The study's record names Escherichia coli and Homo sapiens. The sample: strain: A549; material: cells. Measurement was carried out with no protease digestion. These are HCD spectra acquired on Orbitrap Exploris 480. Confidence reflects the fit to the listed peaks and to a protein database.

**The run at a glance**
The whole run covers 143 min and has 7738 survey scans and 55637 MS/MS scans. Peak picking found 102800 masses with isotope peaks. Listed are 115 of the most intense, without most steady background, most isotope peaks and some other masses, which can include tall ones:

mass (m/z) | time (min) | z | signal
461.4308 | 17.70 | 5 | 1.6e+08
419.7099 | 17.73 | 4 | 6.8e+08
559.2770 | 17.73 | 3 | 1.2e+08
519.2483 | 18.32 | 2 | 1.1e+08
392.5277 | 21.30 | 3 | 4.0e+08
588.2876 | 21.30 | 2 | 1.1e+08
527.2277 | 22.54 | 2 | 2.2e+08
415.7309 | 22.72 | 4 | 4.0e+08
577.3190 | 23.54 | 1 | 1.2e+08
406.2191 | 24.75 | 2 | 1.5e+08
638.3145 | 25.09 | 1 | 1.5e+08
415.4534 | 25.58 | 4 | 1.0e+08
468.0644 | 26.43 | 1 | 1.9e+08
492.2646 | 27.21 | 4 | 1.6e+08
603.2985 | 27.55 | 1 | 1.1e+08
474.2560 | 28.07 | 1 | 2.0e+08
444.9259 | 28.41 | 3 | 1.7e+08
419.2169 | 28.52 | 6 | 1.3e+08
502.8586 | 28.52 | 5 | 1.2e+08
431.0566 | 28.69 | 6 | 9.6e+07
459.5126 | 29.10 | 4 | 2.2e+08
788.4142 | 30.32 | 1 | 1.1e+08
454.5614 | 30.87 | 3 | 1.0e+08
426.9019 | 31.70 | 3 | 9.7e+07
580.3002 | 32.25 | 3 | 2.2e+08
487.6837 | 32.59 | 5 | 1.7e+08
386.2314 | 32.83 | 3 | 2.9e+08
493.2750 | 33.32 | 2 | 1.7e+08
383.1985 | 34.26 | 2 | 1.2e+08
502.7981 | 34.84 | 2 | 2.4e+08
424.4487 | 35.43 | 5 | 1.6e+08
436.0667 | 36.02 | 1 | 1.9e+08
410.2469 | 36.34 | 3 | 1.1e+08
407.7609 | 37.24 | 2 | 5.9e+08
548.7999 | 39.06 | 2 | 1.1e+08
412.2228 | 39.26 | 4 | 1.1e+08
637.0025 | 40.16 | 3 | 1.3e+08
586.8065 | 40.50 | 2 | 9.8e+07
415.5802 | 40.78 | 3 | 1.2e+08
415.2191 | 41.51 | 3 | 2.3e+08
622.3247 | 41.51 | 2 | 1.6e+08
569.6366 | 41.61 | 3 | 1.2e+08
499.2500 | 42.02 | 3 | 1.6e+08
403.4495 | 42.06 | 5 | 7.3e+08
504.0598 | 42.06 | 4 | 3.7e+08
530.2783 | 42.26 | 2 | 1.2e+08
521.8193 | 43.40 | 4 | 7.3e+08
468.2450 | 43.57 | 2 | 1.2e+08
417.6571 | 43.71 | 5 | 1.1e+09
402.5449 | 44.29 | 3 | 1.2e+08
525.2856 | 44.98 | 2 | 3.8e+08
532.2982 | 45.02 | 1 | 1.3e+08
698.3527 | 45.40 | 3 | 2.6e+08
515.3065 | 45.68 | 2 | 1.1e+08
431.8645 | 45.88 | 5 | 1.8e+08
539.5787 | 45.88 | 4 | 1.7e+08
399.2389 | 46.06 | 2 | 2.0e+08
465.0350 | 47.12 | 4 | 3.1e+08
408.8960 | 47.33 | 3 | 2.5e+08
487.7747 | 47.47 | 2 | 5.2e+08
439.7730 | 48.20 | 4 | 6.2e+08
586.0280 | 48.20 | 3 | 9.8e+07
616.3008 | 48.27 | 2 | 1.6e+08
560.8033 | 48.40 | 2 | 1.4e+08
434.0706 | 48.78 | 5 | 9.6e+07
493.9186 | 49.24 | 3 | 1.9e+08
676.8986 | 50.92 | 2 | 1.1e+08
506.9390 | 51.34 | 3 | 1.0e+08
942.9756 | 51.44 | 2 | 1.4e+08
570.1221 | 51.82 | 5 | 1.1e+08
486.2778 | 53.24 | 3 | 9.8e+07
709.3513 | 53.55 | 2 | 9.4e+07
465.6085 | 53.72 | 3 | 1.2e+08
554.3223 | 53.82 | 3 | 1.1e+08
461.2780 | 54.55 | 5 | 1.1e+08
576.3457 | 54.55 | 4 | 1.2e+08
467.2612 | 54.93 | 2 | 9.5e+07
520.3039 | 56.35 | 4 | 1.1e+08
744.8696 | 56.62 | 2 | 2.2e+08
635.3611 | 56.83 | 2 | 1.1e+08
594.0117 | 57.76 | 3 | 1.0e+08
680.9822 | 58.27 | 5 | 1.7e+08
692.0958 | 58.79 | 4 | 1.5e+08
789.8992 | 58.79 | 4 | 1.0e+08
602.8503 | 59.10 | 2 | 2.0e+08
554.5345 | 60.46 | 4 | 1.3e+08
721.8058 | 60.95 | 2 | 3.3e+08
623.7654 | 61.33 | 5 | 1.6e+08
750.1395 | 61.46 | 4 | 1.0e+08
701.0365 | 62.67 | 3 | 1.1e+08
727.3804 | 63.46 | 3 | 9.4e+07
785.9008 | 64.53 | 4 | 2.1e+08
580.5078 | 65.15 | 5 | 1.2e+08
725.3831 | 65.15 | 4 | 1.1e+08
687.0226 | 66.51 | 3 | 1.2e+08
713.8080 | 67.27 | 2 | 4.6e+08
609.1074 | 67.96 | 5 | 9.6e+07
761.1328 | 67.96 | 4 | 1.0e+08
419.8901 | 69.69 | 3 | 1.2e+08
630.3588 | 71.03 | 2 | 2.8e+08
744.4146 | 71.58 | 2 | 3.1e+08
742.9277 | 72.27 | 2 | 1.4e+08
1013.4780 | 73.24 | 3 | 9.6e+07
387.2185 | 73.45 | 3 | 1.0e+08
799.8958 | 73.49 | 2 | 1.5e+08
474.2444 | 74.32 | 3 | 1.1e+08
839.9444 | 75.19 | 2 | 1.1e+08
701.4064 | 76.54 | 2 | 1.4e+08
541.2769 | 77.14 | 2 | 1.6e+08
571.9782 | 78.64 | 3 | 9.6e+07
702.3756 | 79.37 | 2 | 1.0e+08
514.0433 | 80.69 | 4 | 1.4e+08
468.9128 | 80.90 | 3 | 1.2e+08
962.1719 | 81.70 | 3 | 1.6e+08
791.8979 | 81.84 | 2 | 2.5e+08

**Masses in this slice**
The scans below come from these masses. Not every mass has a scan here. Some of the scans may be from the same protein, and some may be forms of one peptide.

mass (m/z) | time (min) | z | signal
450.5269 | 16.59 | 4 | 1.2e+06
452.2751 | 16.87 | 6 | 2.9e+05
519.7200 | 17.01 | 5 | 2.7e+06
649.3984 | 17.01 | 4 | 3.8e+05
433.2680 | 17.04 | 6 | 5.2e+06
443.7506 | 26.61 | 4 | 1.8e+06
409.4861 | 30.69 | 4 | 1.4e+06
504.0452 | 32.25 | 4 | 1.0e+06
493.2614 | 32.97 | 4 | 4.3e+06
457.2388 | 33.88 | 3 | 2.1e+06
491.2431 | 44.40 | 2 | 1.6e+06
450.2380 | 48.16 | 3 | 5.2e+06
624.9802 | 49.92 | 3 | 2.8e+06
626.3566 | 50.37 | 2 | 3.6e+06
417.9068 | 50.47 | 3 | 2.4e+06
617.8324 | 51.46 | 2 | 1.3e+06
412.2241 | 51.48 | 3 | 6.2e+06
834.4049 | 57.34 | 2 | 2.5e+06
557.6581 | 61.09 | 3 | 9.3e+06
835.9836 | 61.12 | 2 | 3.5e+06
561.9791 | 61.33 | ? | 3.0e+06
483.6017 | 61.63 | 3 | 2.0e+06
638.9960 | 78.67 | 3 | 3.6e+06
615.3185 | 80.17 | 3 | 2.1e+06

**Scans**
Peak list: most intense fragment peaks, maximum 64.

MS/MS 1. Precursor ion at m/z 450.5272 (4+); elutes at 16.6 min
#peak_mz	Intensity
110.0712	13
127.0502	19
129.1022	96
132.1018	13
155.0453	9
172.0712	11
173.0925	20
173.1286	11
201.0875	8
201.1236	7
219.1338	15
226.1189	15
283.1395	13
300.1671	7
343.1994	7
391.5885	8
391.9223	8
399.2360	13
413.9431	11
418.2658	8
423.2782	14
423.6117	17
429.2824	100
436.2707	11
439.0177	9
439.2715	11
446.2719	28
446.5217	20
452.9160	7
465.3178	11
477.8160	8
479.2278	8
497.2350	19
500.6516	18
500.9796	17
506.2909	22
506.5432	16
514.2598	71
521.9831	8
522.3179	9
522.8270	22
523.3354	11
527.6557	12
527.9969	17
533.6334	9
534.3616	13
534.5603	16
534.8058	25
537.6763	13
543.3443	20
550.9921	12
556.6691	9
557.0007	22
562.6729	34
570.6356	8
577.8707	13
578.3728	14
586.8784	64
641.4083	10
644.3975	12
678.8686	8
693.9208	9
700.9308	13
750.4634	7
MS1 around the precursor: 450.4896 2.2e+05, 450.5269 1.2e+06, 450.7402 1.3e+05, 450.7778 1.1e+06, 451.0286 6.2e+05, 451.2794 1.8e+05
Putative peptide: GNKVDIKDRKVKAKSI (prob. 99%)
From: GTP-binding nuclear protein Ran (RAN, P62826)
Peak annotations:
132.1018: y1
155.0453: b2-17
172.0712: b2
201.1236: y2-18
219.1338: y2
283.1395: b3-17
300.1671: b3
343.1994: int(KVD)
391.5885: y10(3+)
391.9223: y10(3+) iso1
399.2360: b4
418.2658: y4
429.2824: y11(3+)
436.2707: y15(4+)
446.2719: prec-17(4+)
446.5217: prec-17(4+) iso1
465.3178: y8(2+)
497.2350: b5-17
500.6516: y13(3+)
514.2598: b5
522.8270: y9(2+)
527.6557: b14(3+)
543.3443: y14(3+)
556.6691: b15(3+)
577.8707: y10-18(2+)
578.3728: y10-17(2+)
586.8784: y10(2+)
700.9308: y12(2+)
750.4634: y13(2+)

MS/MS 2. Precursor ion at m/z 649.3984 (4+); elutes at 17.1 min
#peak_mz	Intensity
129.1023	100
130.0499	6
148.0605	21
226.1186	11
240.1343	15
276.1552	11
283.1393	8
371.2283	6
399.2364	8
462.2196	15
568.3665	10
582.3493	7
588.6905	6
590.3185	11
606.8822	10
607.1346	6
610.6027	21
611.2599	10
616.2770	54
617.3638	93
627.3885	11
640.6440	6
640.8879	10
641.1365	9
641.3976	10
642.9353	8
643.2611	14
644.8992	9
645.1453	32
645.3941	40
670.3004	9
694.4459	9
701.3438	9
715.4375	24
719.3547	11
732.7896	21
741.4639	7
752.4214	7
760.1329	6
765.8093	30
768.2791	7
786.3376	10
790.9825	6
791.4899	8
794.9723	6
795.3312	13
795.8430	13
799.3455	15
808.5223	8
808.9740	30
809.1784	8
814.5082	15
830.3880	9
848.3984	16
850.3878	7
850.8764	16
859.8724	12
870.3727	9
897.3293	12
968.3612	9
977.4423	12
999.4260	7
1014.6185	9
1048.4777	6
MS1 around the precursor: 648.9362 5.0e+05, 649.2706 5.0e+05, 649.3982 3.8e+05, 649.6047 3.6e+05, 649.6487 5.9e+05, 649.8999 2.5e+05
Relative to scan 1, the neutral mass is about 795.48 Da heavier. Recurring here: scan 1's b4. Shifted by that mass, divided by the ion's charge: scan 1's y2 to 1014.6185 (y8 here), y11(3+) to 694.4459 (y17(3+) here), y13(3+) to 765.8093 (y19(3+) here).
Putative peptide: GNKVDIKDRKVKAKSIVFHRKK (prob. 90%)
From: GTP-binding nuclear protein Ran (RAN, P62826)
Peak annotations:
129.1023: y1-18
283.1393: b3-17
399.2364: b4
568.3665: y4
627.3885: b17(3+)
644.8992: prec-18(4+)
645.1453: prec-17(4+)
645.3941: prec-17(4+) iso1
694.4459: y17(3+)
715.4375: y5
732.7896: y18(3+)
765.8093: y19(3+)
790.9825: b14(2+)
791.4899: b14(2+) iso1
814.5082: y6
1014.6185: y8

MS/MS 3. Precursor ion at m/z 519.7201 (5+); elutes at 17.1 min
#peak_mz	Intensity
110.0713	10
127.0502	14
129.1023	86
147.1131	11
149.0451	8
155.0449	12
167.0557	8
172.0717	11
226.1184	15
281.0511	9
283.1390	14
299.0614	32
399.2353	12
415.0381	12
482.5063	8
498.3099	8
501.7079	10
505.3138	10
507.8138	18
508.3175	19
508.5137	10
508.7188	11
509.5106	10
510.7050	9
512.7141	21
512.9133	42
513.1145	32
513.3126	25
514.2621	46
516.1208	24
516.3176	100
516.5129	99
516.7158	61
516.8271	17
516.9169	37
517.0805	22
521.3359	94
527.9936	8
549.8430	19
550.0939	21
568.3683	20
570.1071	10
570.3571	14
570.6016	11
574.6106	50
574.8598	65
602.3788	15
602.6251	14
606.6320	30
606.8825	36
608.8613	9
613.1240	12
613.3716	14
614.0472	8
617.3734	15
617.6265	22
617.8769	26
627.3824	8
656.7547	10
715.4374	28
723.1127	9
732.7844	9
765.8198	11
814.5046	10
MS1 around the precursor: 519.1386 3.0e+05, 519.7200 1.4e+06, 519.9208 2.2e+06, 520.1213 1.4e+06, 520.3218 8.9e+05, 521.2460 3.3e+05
The same neutral mass as scan 2, in a different charge state and at about the same time. The peaks in common include that scan's b4, y4, y5, y6 and y18(3+).
Putative peptide: GNKVDIKDRKVKAKSIVFHRKK (prob. 99%)
From: GTP-binding nuclear protein Ran (RAN, P62826)
Peak annotations:
110.0713: immonium H
129.1023: y1-18
147.1131: y1
155.0449: b2-17
172.0717: b2
283.1390: b3-17
399.2353: b4
507.8138: y8(2+)
508.3175: y21(5+)
508.5137: y21(5+) iso1
508.7188: y21(5+) iso2
513.3126: int(IKDR)
514.2621: b5
516.1208: prec-18(5+)
516.3176: prec-17(5+)
568.3683: y4
614.0472: y15(3+)
656.7547: y16(3+)
715.4374: y5
732.7844: y18(3+)
814.5046: y6

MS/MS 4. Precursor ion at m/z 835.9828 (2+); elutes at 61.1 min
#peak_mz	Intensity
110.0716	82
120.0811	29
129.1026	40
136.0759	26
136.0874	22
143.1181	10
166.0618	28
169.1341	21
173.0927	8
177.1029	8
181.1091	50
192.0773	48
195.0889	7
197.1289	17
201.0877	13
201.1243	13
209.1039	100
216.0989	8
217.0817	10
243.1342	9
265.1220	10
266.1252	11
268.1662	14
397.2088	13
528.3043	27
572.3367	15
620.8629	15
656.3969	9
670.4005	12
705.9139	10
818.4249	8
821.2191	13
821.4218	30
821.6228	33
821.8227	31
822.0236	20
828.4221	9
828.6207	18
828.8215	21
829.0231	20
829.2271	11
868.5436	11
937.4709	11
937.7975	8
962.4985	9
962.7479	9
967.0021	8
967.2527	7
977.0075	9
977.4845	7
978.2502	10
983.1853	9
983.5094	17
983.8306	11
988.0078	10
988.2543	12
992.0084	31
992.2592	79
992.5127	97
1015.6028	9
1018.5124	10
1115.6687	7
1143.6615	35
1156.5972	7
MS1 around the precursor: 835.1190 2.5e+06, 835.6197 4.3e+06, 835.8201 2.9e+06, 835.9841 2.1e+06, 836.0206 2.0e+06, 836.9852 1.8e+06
Putative peptide: GISKRNVIFQPVAEL (prob. 90%)
From: ATP-dependent 6-phosphofructokinase, platelet type (PFKP, Q01813)
Peak annotations:
120.0811: immonium F
143.1181: a2
243.1342: y2-18
528.3043: y5
572.3367: b10(2+)
620.8629: b11(2+)
656.3969: b6
670.4005: b12(2+)
705.9139: b13(2+)
868.5436: b8
1015.6028: b9
1115.6687: a10
1143.6615: b10

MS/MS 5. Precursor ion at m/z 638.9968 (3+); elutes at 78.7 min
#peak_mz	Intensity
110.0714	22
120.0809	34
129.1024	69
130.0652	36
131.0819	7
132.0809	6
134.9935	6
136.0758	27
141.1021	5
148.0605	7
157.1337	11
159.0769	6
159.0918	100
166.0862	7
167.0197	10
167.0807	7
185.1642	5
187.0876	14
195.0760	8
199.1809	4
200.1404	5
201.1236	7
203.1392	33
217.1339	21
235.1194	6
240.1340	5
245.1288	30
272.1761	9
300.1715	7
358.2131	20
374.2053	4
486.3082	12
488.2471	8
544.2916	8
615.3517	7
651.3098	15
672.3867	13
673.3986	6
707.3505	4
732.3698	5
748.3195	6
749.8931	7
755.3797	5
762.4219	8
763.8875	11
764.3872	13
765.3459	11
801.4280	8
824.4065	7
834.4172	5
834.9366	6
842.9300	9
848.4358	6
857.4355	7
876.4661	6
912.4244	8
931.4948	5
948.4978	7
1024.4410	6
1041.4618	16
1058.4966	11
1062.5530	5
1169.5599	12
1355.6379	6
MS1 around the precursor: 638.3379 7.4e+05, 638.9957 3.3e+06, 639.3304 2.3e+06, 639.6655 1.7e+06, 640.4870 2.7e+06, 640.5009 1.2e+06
Putative peptide: SAKSNYNFEKPFLWLA (prob. 99%)
From: GTP-binding nuclear protein Ran (RAN, P62826)
Peak annotations:
120.0809: immonium F
131.0819: a2
136.0758: immonium Y
159.0769: b2
159.0918: immonium W
203.1392: y2
358.2131: int(PFL)
374.2053: b4
486.3082: int(KPFL)
488.2471: b5
544.2916: int(PFLW)
651.3098: b6
707.3505: b12(2+)
748.3195: b7-17
755.3797: b13-17(2+)
763.8875: b13(2+)
764.3872: b13(2+) iso1
912.4244: b8
1024.4410: b9-17
1041.4618: b9
1169.5599: b10

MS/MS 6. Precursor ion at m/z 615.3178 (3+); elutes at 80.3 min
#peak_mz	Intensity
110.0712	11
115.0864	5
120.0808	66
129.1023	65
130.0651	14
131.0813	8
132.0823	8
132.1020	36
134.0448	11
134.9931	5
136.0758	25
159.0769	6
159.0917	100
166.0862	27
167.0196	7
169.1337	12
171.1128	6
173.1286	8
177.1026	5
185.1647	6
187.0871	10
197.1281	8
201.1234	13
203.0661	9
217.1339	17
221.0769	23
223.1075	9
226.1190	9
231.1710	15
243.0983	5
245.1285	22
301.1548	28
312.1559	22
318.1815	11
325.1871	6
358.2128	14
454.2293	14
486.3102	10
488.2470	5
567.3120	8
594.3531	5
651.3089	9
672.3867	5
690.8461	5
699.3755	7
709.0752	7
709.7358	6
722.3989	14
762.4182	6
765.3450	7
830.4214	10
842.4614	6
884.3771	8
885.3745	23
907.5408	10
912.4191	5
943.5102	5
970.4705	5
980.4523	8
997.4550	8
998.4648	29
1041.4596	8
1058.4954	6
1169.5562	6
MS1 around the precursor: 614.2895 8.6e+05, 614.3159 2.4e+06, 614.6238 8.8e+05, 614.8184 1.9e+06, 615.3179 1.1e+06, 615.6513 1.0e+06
Against scan 5, this peptide measures about 71.04 Da lighter. Shared peaks include that scan's b2, b5, b6, b8, b9 and b10. Moved by the same mass: that scan's y2 to 132.1020 (y1 here).
Putative peptide: SAKSNYNFEKPFLWL (prob. 99%)
From: GTP-binding nuclear protein Ran (RAN, P62826)
Peak annotations:
120.0808: immonium F
131.0813: a2
132.1020: y1
136.0758: immonium Y
159.0769: b2
159.0917: immonium W
318.1815: y2
358.2128: int(PFL)
486.3102: int(KPFL)
488.2470: b5
651.3089: b6
765.3450: b7
912.4191: b8
1041.4596: b9
1169.5562: b10

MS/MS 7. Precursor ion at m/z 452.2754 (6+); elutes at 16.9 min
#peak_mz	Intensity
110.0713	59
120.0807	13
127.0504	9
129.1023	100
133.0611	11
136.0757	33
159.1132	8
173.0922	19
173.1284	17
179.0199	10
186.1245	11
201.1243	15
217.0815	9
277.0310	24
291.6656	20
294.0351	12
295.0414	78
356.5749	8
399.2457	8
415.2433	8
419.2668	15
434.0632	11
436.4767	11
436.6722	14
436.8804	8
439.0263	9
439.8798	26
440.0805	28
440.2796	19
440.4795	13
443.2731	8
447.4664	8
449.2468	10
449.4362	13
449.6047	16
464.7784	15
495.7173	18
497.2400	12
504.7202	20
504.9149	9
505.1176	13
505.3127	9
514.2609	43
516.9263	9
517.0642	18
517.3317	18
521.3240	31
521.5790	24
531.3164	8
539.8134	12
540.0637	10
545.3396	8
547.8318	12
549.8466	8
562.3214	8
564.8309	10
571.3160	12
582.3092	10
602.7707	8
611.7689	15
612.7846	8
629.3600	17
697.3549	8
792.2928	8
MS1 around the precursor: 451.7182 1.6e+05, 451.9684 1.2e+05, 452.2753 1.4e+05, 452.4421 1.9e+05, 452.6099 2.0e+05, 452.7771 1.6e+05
Putative peptide: GNKVDIKDRKVKAKSIVFHRKKN (prob. 90%)
From: GTP-binding nuclear protein Ran (RAN, P62826)
Peak annotations:
110.0713: immonium H
120.0807: immonium F
133.0611: y1
415.2433: y6(2+)
443.2731: y11(3+)
449.4362: prec-17(6+)
449.6047: prec-17(6+) iso1
464.7784: y7(2+)
497.2400: b5-17
514.2609: b5
521.3240: y8(2+)
564.8309: y9(2+)

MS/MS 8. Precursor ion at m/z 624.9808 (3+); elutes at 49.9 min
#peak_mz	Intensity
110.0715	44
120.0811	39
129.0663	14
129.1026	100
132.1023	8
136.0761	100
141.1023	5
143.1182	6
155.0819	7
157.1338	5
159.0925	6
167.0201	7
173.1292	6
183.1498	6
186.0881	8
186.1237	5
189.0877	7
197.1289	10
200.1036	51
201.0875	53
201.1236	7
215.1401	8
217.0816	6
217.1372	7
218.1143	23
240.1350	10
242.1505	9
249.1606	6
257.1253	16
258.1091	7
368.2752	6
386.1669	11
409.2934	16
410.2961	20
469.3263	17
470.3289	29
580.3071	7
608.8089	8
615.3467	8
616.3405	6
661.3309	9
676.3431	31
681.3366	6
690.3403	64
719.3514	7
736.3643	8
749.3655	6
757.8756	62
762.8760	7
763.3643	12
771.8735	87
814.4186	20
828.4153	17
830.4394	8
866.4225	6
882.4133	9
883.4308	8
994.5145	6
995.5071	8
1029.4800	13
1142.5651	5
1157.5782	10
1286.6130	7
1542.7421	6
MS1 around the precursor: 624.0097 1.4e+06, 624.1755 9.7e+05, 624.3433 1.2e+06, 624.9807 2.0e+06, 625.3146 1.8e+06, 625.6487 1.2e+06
Putative peptide: AGQEKFGGLRDGYYIQA (prob. 99%)
From: GTP-binding nuclear protein Ran (RAN, P62826)
Peak annotations:
120.0811: immonium F
129.0663: b2
136.0761: immonium Y
186.0881: int(GQ)
200.1036: y2-18
201.0875: y2-17
218.1143: y2
242.1505: int(IQ)
257.1253: b3
258.1091: int(QE)
386.1669: b4
608.8089: b12(2+)
661.3309: b6
681.3366: b13-18(2+)
690.3403: b13(2+)
763.3643: b14-17(2+)
771.8735: b14(2+)
828.4153: b15(2+)
1142.5651: b11-17
1542.7421: b14

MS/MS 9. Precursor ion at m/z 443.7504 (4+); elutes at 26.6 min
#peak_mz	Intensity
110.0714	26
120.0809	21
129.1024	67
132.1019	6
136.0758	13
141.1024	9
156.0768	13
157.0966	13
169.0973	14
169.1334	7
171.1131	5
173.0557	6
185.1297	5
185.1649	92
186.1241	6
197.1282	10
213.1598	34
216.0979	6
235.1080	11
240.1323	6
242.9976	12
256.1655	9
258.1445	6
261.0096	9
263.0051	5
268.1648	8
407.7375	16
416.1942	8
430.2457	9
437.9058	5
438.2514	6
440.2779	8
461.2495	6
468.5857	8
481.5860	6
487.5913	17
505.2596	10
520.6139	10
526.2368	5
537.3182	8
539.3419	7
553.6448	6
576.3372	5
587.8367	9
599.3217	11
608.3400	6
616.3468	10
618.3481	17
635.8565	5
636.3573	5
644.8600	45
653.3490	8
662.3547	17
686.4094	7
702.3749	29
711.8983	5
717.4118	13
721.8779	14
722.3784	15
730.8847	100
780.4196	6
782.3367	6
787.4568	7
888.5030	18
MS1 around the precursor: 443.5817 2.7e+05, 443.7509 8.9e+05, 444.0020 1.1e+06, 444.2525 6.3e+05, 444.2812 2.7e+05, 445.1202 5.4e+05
Putative peptide: VLVGDGGTGKTTFVKRH (prob. 99%)
From: GTP-binding nuclear protein Ran (RAN, P62826)
Peak annotations:
110.0714: immonium H
120.0809: immonium F
129.1024: int(VG-28)
156.0768: y1
157.0966: int(VG)
173.0557: int(GD)
185.1649: a2
186.1241: int(GK)
213.1598: b2
216.0979: int(GGT)
430.2457: y12(3+)
440.2779: y3
468.5857: y13(3+)
487.5913: y14(3+)
520.6139: y15(3+)
537.3182: y9(2+)
539.3419: y4
587.8367: y10(2+)
616.3468: y11(2+)
635.8565: y12-18(2+)
636.3573: y12-18(2+) iso1
644.8600: y12(2+)
686.4094: y5
702.3749: y13(2+)
721.8779: y14-18(2+)
722.3784: y14-17(2+)
730.8847: y14(2+)
780.4196: y15(2+)
787.4568: y6
888.5030: y7

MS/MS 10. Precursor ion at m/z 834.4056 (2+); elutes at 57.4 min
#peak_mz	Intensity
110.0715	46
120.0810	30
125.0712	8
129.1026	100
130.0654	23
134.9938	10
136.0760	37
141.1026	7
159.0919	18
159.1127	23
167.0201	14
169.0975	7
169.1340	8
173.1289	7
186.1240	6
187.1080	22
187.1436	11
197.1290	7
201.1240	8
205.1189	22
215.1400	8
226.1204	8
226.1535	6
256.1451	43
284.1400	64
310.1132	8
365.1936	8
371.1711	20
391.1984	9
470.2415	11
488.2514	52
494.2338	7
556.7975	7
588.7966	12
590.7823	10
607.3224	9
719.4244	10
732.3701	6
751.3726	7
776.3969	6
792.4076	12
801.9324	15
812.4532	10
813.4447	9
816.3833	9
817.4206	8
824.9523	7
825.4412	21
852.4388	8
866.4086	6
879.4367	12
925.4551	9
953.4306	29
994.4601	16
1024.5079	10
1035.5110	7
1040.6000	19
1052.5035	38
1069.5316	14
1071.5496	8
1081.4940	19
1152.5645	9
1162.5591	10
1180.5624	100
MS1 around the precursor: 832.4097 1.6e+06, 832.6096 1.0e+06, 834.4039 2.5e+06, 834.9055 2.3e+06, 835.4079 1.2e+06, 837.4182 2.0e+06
Putative peptide: VSDSGQLEHVQPWSV (prob. 99%)
From: ATP-dependent 6-phosphofructokinase, platelet type (PFKP, Q01813)
Peak annotations:
110.0715: immonium H
159.0919: immonium W
159.1127: a2
169.0975: b2-18
187.1080: b2
205.1189: y2
365.1936: int(HVQ)
371.1711: int(PWS)
391.1984: y3
470.2415: y4-18
488.2514: y4
494.2338: int(EHVQ)
590.7823: b11(2+)
816.3833: b8
852.4388: y7
953.4306: b9
1024.5079: a10
1052.5035: b10
1152.5645: a11
1162.5591: b11-18
1180.5624: b11

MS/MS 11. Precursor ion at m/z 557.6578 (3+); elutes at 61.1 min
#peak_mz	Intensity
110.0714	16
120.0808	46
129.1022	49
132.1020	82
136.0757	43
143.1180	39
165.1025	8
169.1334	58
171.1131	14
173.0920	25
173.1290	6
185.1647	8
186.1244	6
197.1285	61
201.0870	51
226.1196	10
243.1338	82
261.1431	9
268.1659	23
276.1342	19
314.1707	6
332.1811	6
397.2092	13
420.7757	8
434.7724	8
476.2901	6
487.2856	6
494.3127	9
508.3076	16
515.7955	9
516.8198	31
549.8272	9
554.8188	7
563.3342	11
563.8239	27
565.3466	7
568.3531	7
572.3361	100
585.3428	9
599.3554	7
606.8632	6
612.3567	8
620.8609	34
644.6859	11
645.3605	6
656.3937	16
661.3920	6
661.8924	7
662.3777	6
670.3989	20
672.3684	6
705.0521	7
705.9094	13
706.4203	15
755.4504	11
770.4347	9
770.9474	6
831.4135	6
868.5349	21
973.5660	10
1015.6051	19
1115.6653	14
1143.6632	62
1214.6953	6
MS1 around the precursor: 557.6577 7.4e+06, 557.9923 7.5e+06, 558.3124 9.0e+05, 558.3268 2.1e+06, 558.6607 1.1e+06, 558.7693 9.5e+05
Same neutral mass as scan 4, in a different charge state and at about the same time. Shared peaks include scan 4's b8, b9, b10, b10(2+), b11(2+), b12(2+) and b13(2+).
Putative peptide: GISKRNVIFQPVAEL (prob. 99%)
From: ATP-dependent 6-phosphofructokinase, platelet type (PFKP, Q01813)
Peak annotations:
120.0808: immonium F
132.1020: y1
143.1180: a2
169.1334: int(PV-28)
171.1131: b2
173.0920: int(AE-28)
197.1285: int(PV)
201.0870: int(AE)
226.1196: int(QP)
243.1338: y2-18
261.1431: y2
268.1659: int(PVA)
276.1342: int(FQ)
314.1707: y3-18
332.1811: y3
397.2092: int(PVAE)
434.7724: b8(2+)
508.3076: b9(2+)
563.3342: b10-18(2+)
563.8239: b10-17(2+)
572.3361: b10(2+)
620.8609: b11(2+)
661.3920: b12-18(2+)
661.8924: b12-18(2+) iso1
670.3989: b12(2+)
705.9094: b13(2+)
755.4504: b7
770.4347: b14(2+)
868.5349: b8
1015.6051: b9
1115.6653: a10
1143.6632: b10

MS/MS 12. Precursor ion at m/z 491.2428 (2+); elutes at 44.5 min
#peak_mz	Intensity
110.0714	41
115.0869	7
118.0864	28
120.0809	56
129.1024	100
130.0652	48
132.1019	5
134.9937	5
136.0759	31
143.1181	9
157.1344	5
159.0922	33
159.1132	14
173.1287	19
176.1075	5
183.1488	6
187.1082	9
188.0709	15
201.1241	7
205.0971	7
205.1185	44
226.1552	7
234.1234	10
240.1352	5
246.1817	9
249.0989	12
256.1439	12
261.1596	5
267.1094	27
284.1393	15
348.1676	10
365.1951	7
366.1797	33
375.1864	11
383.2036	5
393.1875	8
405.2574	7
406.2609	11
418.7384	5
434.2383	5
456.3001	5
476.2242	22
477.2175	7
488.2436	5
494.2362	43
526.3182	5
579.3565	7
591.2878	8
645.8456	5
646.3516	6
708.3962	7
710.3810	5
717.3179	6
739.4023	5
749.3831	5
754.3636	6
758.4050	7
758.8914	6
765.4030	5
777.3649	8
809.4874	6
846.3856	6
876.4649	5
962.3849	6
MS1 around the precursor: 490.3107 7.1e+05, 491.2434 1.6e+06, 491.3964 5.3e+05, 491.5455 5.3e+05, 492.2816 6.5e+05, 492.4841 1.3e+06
Compared with scan 10, this peptide measures about 686.33 Da lighter. Shared peaks include that scan's y2. Moved by the same mass: scan 10's b9 to 267.1094 (b2 here), b10 to 366.1797 (b3 here), b11 to 494.2362 (b4 here).
Putative peptide: EHVQPWSV (prob. 99%)
From: ATP-dependent 6-phosphofructokinase, platelet type (PFKP, Q01813)
Peak annotations:
110.0714: immonium H
118.0864: y1
159.0922: immonium W
187.1082: y2-18
205.1185: y2
249.0989: b2-18
267.1094: b2
348.1676: b3-18
365.1951: int(HVQ)
366.1797: b3
476.2242: b4-18
494.2362: b4
591.2878: b5
777.3649: b6
846.3856: b7-18

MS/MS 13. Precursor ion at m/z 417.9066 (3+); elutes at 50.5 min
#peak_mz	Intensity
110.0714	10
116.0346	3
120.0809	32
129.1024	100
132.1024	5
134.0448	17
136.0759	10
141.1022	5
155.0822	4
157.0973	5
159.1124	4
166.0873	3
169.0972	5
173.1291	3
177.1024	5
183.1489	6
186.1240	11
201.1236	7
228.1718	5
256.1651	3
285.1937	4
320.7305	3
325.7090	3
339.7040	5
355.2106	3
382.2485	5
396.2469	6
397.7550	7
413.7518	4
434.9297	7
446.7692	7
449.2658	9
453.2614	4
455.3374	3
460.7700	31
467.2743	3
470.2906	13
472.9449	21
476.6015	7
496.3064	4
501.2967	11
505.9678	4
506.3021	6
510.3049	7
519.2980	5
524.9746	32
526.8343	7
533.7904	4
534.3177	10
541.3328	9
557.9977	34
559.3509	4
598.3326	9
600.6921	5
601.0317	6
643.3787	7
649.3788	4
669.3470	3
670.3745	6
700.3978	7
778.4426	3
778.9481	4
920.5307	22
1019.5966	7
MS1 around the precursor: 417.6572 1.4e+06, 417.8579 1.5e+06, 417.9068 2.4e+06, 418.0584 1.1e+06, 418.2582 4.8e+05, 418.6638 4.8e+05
Putative peptide: SALHRIIEVVD (prob. 99%)
From: ATP-dependent 6-phosphofructokinase, platelet type (PFKP, Q01813)
Peak annotations:
110.0714: immonium H
116.0346: y1-18
134.0448: y1
339.7040: b6(2+)
396.2469: b7(2+)
460.7700: b8(2+)
501.2967: b9-18(2+)
510.3049: b9(2+)
920.5307: b8
1019.5966: b9

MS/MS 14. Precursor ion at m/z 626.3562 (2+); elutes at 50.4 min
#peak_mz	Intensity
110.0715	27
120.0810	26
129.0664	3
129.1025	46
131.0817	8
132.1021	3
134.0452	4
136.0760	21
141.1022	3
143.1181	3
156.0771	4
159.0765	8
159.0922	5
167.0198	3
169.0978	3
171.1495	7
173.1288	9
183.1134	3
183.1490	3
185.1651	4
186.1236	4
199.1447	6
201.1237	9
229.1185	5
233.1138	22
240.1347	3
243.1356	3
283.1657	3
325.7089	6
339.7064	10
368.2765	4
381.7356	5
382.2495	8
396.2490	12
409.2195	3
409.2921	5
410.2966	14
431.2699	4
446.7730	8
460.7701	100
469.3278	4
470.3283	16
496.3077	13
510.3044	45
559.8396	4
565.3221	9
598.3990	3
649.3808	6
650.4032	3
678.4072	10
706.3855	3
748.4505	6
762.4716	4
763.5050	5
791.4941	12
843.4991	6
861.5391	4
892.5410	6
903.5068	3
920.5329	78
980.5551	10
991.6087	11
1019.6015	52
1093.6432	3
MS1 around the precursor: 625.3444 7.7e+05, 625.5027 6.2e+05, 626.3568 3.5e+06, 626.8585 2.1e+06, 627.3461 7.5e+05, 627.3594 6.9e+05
Same neutral mass as scan 13, in a different charge state and at about the same time. Shared peaks include that scan's b6(2+), b7(2+), b8, b8(2+), b9, b9(2+) and y1.
Putative peptide: SALHRIIEVVD (prob. 99%)
From: ATP-dependent 6-phosphofructokinase, platelet type (PFKP, Q01813)
Peak annotations:
110.0715: immonium H
131.0817: a2
134.0452: y1
159.0765: b2
171.1495: int(VV-28)
199.1447: int(VV)
201.1237: int(EV-28)
229.1185: int(EV)
233.1138: y2
243.1356: int(IE)
283.1657: b5(2+)
339.7064: b6(2+)
396.2490: b7(2+)
409.2195: b4
460.7701: b8(2+)
510.3044: b9(2+)
559.8396: b10(2+)
565.3221: b5
678.4072: b6
791.4941: b7
843.4991: y7
892.5410: a8
903.5068: b8-17
920.5329: b8
980.5551: y8
991.6087: a9
1019.6015: b9
1093.6432: y9

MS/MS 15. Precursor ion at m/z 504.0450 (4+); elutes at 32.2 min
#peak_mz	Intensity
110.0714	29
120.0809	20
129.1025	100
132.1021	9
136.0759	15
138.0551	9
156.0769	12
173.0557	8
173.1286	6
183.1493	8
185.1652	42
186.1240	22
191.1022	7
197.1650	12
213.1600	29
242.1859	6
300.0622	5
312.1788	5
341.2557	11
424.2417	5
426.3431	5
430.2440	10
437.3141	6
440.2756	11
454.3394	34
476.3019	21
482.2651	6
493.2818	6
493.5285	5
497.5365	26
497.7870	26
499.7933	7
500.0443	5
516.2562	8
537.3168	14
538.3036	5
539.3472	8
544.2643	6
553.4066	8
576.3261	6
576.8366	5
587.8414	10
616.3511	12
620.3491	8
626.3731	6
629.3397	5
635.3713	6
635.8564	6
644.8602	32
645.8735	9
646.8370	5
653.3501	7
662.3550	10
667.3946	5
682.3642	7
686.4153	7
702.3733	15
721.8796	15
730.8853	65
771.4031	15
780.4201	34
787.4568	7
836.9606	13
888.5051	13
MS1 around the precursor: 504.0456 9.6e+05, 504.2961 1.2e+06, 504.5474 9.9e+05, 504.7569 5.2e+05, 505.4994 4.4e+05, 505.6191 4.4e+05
Against scan 9, the neutral mass is about 241.18 Da heavier. Recurring here: scan 9's y9(2+), y10(2+), y11(2+), y12(2+), y12(3+), y13(2+), y14(2+) and y15(2+). Shifted by that mass: that scan's b2 to 454.3394 (b4 here).
Putative peptide: KLVLVGDGGTGKTTFVKRH (prob. 99%)
From: GTP-binding nuclear protein Ran (RAN, P62826)
Peak annotations:
110.0714: immonium H
120.0809: immonium F
156.0769: y1
173.0557: int(GD)
185.1652: int(LV-28)
186.1240: int(GK)
213.1600: int(LV)
242.1859: b2
312.1788: y2
341.2557: b3
426.3431: a4
430.2440: y12(3+)
437.3141: b4-17
440.2756: y3
454.3394: b4
499.7933: prec-17(4+)
500.0443: prec-17(4+) iso1
537.3168: y9(2+)
539.3472: y4
553.4066: b5
587.8414: y10(2+)
616.3511: y11(2+)
635.8564: y12-18(2+)
644.8602: y12(2+)
686.4153: y5
702.3733: y13(2+)
721.8796: y14-18(2+)
730.8853: y14(2+)
780.4201: y15(2+)
787.4568: y6
836.9606: y16(2+)
888.5051: y7

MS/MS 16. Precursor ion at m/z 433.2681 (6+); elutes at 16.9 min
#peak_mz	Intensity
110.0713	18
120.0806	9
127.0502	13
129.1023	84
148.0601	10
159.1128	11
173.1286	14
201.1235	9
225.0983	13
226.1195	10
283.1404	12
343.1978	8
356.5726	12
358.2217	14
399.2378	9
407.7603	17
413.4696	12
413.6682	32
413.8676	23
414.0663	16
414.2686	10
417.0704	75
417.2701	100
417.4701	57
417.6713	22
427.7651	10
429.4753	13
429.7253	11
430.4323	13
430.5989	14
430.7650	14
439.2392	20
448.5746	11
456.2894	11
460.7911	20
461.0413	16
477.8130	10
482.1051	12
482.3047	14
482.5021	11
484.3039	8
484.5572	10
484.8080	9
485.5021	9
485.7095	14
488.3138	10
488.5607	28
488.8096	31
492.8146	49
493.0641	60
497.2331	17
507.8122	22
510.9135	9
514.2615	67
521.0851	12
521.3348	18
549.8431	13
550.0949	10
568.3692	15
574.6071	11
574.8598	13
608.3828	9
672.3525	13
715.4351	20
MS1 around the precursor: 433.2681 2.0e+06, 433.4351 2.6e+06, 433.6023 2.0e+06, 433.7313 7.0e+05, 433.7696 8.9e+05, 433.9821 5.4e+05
Same neutral mass as scan 2, at another charge and at about the same time. Shared peaks include that scan's b4, y4 and y5.
Putative peptide: GNKVDIKDRKVKAKSIVFHRKK (prob. 90%)
From: GTP-binding nuclear protein Ran (RAN, P62826)
Peak annotations:
110.0713: immonium H
120.0806: immonium F
129.1023: y1-18
283.1404: b3-17
358.2217: y5(2+)
399.2378: b4
407.7603: y6(2+)
430.4323: prec-17(6+)
430.5989: prec-17(6+) iso1
430.7650: prec-17(6+) iso2
497.2331: b5-17
507.8122: y8(2+)
514.2615: b5
568.3692: y4
715.4351: y5

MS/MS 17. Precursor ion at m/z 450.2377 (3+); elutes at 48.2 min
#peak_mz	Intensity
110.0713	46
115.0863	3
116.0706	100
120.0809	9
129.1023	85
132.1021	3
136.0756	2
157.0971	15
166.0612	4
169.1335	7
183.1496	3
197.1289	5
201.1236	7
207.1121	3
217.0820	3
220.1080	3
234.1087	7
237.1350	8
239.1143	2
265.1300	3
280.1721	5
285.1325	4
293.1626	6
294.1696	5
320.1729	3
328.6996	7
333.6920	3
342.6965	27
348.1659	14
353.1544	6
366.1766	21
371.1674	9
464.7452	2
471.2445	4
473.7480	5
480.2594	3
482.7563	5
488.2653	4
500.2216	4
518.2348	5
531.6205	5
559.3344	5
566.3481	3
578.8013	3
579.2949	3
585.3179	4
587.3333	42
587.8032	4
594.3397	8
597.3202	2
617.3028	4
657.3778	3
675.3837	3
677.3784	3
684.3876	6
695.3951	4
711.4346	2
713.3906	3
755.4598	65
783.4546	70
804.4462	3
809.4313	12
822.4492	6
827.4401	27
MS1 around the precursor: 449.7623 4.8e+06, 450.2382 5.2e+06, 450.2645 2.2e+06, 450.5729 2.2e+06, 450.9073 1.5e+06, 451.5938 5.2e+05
Putative peptide: GVEVHPLVFHTN (prob. 99%)
From: GTP-binding nuclear protein Ran (RAN, P62826)
Peak annotations:
110.0713: immonium H
120.0809: immonium F
129.1023: a2
157.0971: b2
217.0820: y2-17
234.1087: y2
348.1659: int(EVH-18)
353.1544: y3-18
366.1766: int(EVH)
371.1674: y3
473.7480: y8-18(2+)
482.7563: y8(2+)
500.2216: y4-18
518.2348: y4
587.8032: y10-18(2+)
594.3397: int(PLVFH)
617.3028: y5
809.4313: y7-18
827.4401: y7

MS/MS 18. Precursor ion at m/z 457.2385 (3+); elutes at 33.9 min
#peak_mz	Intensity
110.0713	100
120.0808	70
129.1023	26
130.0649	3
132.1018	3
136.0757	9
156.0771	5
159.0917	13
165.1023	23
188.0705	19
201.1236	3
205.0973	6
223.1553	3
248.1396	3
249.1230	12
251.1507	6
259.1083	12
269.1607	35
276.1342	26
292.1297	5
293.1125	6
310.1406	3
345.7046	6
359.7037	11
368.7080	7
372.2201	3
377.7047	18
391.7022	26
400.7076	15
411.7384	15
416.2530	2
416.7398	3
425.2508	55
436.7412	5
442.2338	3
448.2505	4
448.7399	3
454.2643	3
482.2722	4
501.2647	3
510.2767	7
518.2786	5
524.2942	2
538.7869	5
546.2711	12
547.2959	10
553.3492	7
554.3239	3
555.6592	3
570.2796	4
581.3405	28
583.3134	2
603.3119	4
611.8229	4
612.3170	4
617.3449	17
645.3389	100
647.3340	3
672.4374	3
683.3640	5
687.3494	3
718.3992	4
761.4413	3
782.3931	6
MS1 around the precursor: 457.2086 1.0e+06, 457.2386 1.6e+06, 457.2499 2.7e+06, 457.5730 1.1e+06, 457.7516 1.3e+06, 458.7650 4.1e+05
Putative peptide: FEHRIPKEQW (prob. 99%)
From: ATP-dependent 6-phosphofructokinase, platelet type (PFKP, Q01813) (or a close relative)
Peak annotations:
110.0713: immonium H
120.0808: immonium F
159.0917: immonium W
205.0973: y1
249.1230: a2
259.1083: b2-18
510.2767: b8-18(2+)
538.7869: y8-17(2+)
547.2959: y8(2+)
570.2796: b4
583.3134: b9(2+)
603.3119: y9-17(2+)
611.8229: y9(2+)
683.3640: b5
687.3494: y5

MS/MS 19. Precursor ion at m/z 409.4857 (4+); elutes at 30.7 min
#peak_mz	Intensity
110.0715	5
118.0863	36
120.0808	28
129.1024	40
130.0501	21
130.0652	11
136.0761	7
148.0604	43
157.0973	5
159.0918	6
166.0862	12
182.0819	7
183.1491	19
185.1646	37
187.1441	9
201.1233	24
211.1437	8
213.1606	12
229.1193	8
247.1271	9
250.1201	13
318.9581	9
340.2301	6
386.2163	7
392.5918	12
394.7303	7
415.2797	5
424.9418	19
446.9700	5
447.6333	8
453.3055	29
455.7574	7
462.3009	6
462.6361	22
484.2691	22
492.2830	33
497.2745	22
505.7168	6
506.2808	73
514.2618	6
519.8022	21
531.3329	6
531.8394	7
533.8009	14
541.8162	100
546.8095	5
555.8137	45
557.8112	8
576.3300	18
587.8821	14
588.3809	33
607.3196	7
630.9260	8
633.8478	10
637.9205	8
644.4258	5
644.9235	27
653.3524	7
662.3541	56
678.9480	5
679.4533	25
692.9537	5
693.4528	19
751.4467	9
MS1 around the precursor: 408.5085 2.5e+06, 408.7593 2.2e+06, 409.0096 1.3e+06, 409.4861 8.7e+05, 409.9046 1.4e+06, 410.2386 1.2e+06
Against scan 9, this peptide measures about 137.06 Da lighter. The peaks in common include scan 9's b2. Moved by the same mass, divided by the ion's charge: that scan's y7 to 751.4467 (y6 here), y12(2+) to 576.3300 (y11(2+) here), y13(2+) to 633.8478 (y12(2+) here), y14(2+) to 662.3541 (y13(2+) here).
Putative peptide: VLVGDGGTGKTTFVKR (prob. 90%)
From: GTP-binding nuclear protein Ran (RAN, P62826)
Peak annotations:
120.0808: immonium F
185.1646: a2
213.1606: b2
484.2691: b5
576.3300: y11(2+)
633.8478: y12(2+)
653.3524: y13-18(2+)
662.3541: y13(2+)
751.4467: y6

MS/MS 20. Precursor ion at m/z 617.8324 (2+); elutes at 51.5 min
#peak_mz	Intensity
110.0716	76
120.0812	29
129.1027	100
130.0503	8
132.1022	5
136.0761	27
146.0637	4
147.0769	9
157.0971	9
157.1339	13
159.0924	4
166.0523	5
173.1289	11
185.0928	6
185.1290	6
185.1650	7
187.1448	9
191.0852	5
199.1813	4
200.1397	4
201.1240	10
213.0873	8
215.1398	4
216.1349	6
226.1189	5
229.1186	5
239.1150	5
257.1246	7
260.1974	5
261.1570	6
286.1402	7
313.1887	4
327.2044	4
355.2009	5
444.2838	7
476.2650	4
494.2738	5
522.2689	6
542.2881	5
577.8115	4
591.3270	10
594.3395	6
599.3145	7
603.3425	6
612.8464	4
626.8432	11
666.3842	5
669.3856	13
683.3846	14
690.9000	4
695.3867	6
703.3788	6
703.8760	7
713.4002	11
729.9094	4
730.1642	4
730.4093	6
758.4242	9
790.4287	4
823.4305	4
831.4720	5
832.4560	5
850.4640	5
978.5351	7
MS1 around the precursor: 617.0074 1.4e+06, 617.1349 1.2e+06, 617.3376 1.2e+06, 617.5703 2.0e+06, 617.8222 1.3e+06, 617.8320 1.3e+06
Against scan 17, the neutral mass is about 114.04 Da lighter. The peaks in common include scan 17's b2. Shifted by that mass: that scan's y3 to 257.1246 (y2 here), y7 to 713.4002 (y6 here).
Putative peptide: GVEVHPLVFHT (prob. 98%)
From: GTP-binding nuclear protein Ran (RAN, P62826)
Peak annotations:
110.0716: immonium H
120.0812: immonium F
129.1027: a2
157.0971: b2
201.1240: int(VE-28)
229.1186: int(VE)
239.1150: y2-18
257.1246: y2
286.1402: b3
494.2738: a5
522.2689: b5
594.3395: int(PLVFH)
695.3867: y6-18
713.4002: y6
831.4720: b8
832.4560: y7-18
850.4640: y7
978.5351: b9

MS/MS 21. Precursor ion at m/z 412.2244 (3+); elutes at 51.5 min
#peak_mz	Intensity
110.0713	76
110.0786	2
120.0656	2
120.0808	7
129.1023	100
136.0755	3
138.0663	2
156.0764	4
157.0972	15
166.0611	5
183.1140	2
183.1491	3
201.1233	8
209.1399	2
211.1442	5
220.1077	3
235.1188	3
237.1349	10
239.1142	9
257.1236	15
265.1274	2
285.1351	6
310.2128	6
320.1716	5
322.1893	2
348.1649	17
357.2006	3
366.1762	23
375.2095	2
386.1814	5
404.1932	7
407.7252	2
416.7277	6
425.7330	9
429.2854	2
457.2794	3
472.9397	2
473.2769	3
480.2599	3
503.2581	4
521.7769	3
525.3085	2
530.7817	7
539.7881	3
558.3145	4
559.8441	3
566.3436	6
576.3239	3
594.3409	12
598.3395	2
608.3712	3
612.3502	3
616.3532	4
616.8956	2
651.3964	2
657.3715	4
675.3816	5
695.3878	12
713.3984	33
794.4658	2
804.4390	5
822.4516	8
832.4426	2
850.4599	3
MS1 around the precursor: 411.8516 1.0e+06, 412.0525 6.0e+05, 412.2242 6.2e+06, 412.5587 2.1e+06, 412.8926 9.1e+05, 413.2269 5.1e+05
The same neutral mass as scan 20, at another charge and at about the same time. The peaks in common include that scan's b2, y2, y6 and y7.
Putative peptide: GVEVHPLVFHT (prob. 99%)
From: GTP-binding nuclear protein Ran (RAN, P62826)
Peak annotations:
110.0713: immonium H
120.0656: y1
120.0808: immonium F
129.1023: a2
157.0972: b2
183.1491: int(PL-28)
209.1399: int(VH-28)
211.1442: int(PL)
235.1188: int(HP)
237.1349: int(VH)
239.1142: y2-18
257.1236: y2
285.1351: int(FH)
310.2128: int(PLV)
348.1649: int(EVH-18)
357.2006: y6(2+)
366.1762: int(EVH)
386.1814: y3-18
404.1932: y3
416.7277: y7-18(2+)
425.7330: y7(2+)
457.2794: int(PLVF)
503.2581: y4
530.7817: y9-18(2+)
539.7881: y9(2+)
594.3409: int(PLVFH)
598.3395: y5-18
616.3532: y5
695.3878: y6-18
713.3984: y6
832.4426: y7-18
850.4599: y7

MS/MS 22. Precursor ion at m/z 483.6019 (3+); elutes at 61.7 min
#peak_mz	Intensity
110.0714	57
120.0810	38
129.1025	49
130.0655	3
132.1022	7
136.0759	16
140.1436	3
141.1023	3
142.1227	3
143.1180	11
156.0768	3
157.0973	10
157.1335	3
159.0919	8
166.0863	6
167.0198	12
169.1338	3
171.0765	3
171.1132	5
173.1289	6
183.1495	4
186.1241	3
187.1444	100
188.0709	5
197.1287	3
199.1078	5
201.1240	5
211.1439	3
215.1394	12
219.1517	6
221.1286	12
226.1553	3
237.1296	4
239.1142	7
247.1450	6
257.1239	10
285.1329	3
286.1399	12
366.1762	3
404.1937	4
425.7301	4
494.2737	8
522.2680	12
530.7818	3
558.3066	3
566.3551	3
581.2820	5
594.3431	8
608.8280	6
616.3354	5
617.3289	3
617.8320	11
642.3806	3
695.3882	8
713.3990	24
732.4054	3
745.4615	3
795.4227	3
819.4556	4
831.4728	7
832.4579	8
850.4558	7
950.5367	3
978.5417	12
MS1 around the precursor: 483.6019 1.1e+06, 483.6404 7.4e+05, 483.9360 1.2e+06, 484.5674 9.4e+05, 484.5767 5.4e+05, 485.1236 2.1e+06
Relative to scan 21, the neutral mass is about 214.13 Da heavier. Recurring here: scan 21's y2, y3, y6, y7 and y7(2+).
Putative peptide: TLGVEVHPLVFHT (prob. 99%)
From: GTP-binding nuclear protein Ran (RAN, P62826)
Peak annotations:
110.0714: immonium H
120.0810: immonium F
129.1025: int(GV-28)
143.1180: int(LG-28)
157.0973: int(GV)
171.1132: int(LG)
183.1495: int(PL-28)
187.1444: a2
197.1287: b2-18
211.1439: int(PL)
215.1394: b2
239.1142: y2-18
247.1450: int(VF)
257.1239: y2
285.1329: int(FH)
286.1399: int(GVE)
366.1762: int(EVH)
404.1937: y3
425.7301: y7(2+)
530.7818: y9-18(2+)
594.3431: int(PLVFH)
608.8280: y11-18(2+)
616.3354: y5
617.8320: y11(2+)
695.3882: y6-18
713.3990: y6
832.4579: y7-18
850.4558: y7

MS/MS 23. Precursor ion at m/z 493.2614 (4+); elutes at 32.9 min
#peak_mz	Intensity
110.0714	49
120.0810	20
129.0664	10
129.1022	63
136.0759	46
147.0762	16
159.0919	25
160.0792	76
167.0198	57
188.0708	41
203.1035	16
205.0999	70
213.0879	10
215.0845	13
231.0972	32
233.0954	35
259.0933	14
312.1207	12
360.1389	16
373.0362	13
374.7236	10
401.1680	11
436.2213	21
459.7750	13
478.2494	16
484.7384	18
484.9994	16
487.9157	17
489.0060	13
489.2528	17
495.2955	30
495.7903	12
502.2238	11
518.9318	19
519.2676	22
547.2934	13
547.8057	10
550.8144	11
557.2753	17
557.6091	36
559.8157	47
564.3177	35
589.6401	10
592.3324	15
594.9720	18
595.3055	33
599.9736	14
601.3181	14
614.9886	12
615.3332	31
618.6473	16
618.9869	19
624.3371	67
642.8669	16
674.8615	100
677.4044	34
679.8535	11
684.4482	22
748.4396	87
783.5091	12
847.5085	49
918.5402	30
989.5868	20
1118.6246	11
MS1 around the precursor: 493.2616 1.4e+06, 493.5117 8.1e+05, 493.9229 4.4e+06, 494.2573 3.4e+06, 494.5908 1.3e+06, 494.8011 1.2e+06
Putative peptide: KKQTDFEHRIPKEQW (prob. 60%)
From: ATP-dependent 6-phosphofructokinase, platelet type (PFKP, Q01813), if the peptide is right
Peak annotations:
110.0714: immonium H
120.0810: immonium F
129.1022: b2(2+)
159.0919: immonium W
205.0999: y1
489.0060: prec-17(4+)
489.2528: prec-17(4+) iso1
547.2934: y8(2+)

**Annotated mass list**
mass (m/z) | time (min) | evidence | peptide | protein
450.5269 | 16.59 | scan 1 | GNKVDIKDRKVKAKSI | RAN
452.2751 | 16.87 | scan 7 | GNKVDIKDRKVKAKSIVFHRKKN | RAN
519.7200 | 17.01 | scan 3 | GNKVDIKDRKVKAKSIVFHRKK | RAN
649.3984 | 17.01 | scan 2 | GNKVDIKDRKVKAKSIVFHRKK | RAN
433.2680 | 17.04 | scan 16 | GNKVDIKDRKVKAKSIVFHRKK | RAN
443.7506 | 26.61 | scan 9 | VLVGDGGTGKTTFVKRH | RAN
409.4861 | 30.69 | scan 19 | VLVGDGGTGKTTFVKR | RAN
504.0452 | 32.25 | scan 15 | KLVLVGDGGTGKTTFVKRH | RAN
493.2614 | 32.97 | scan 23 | KKQTDFEHRIPKEQW (uncertain) | PFKP, if the peptide is right
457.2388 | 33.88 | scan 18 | FEHRIPKEQW | PFKP (or a close relative)
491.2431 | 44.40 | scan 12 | EHVQPWSV | PFKP
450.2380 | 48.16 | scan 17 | GVEVHPLVFHTN | RAN
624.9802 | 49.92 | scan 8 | AGQEKFGGLRDGYYIQA | RAN
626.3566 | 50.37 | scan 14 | SALHRIIEVVD | PFKP
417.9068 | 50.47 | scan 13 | SALHRIIEVVD | PFKP
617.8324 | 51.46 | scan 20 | GVEVHPLVFHT | RAN
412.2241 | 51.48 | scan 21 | GVEVHPLVFHT | RAN
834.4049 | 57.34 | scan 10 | VSDSGQLEHVQPWSV | PFKP
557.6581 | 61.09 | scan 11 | GISKRNVIFQPVAEL | PFKP
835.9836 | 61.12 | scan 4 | GISKRNVIFQPVAEL | PFKP
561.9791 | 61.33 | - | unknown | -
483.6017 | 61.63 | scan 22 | TLGVEVHPLVFHT | RAN
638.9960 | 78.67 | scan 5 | SAKSNYNFEKPFLWLA | RAN
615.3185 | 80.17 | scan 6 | SAKSNYNFEKPFLWL | RAN

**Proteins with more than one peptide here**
- Scans 1, 2, 3, 5, 6, 7, 8, 9, 15, 16, 17, 19, 20, 21 and 22: 12 peptides of GTP-binding nuclear protein Ran (RAN, P62826). These scans cover residues 12-30, 42-55, 67-83, 121-143 and 150-165 of its 216 residues.
- Scans 4, 10, 11, 12, 13, 14 and 18: 5 peptides of ATP-dependent 6-phosphofructokinase, platelet type (PFKP, Q01813). These scans cover residues 189-199, 721-735, 741-750 and 770-784 of its 784 residues. 1 of the peptides could also come from a close relative. Scan 23 may belong here too.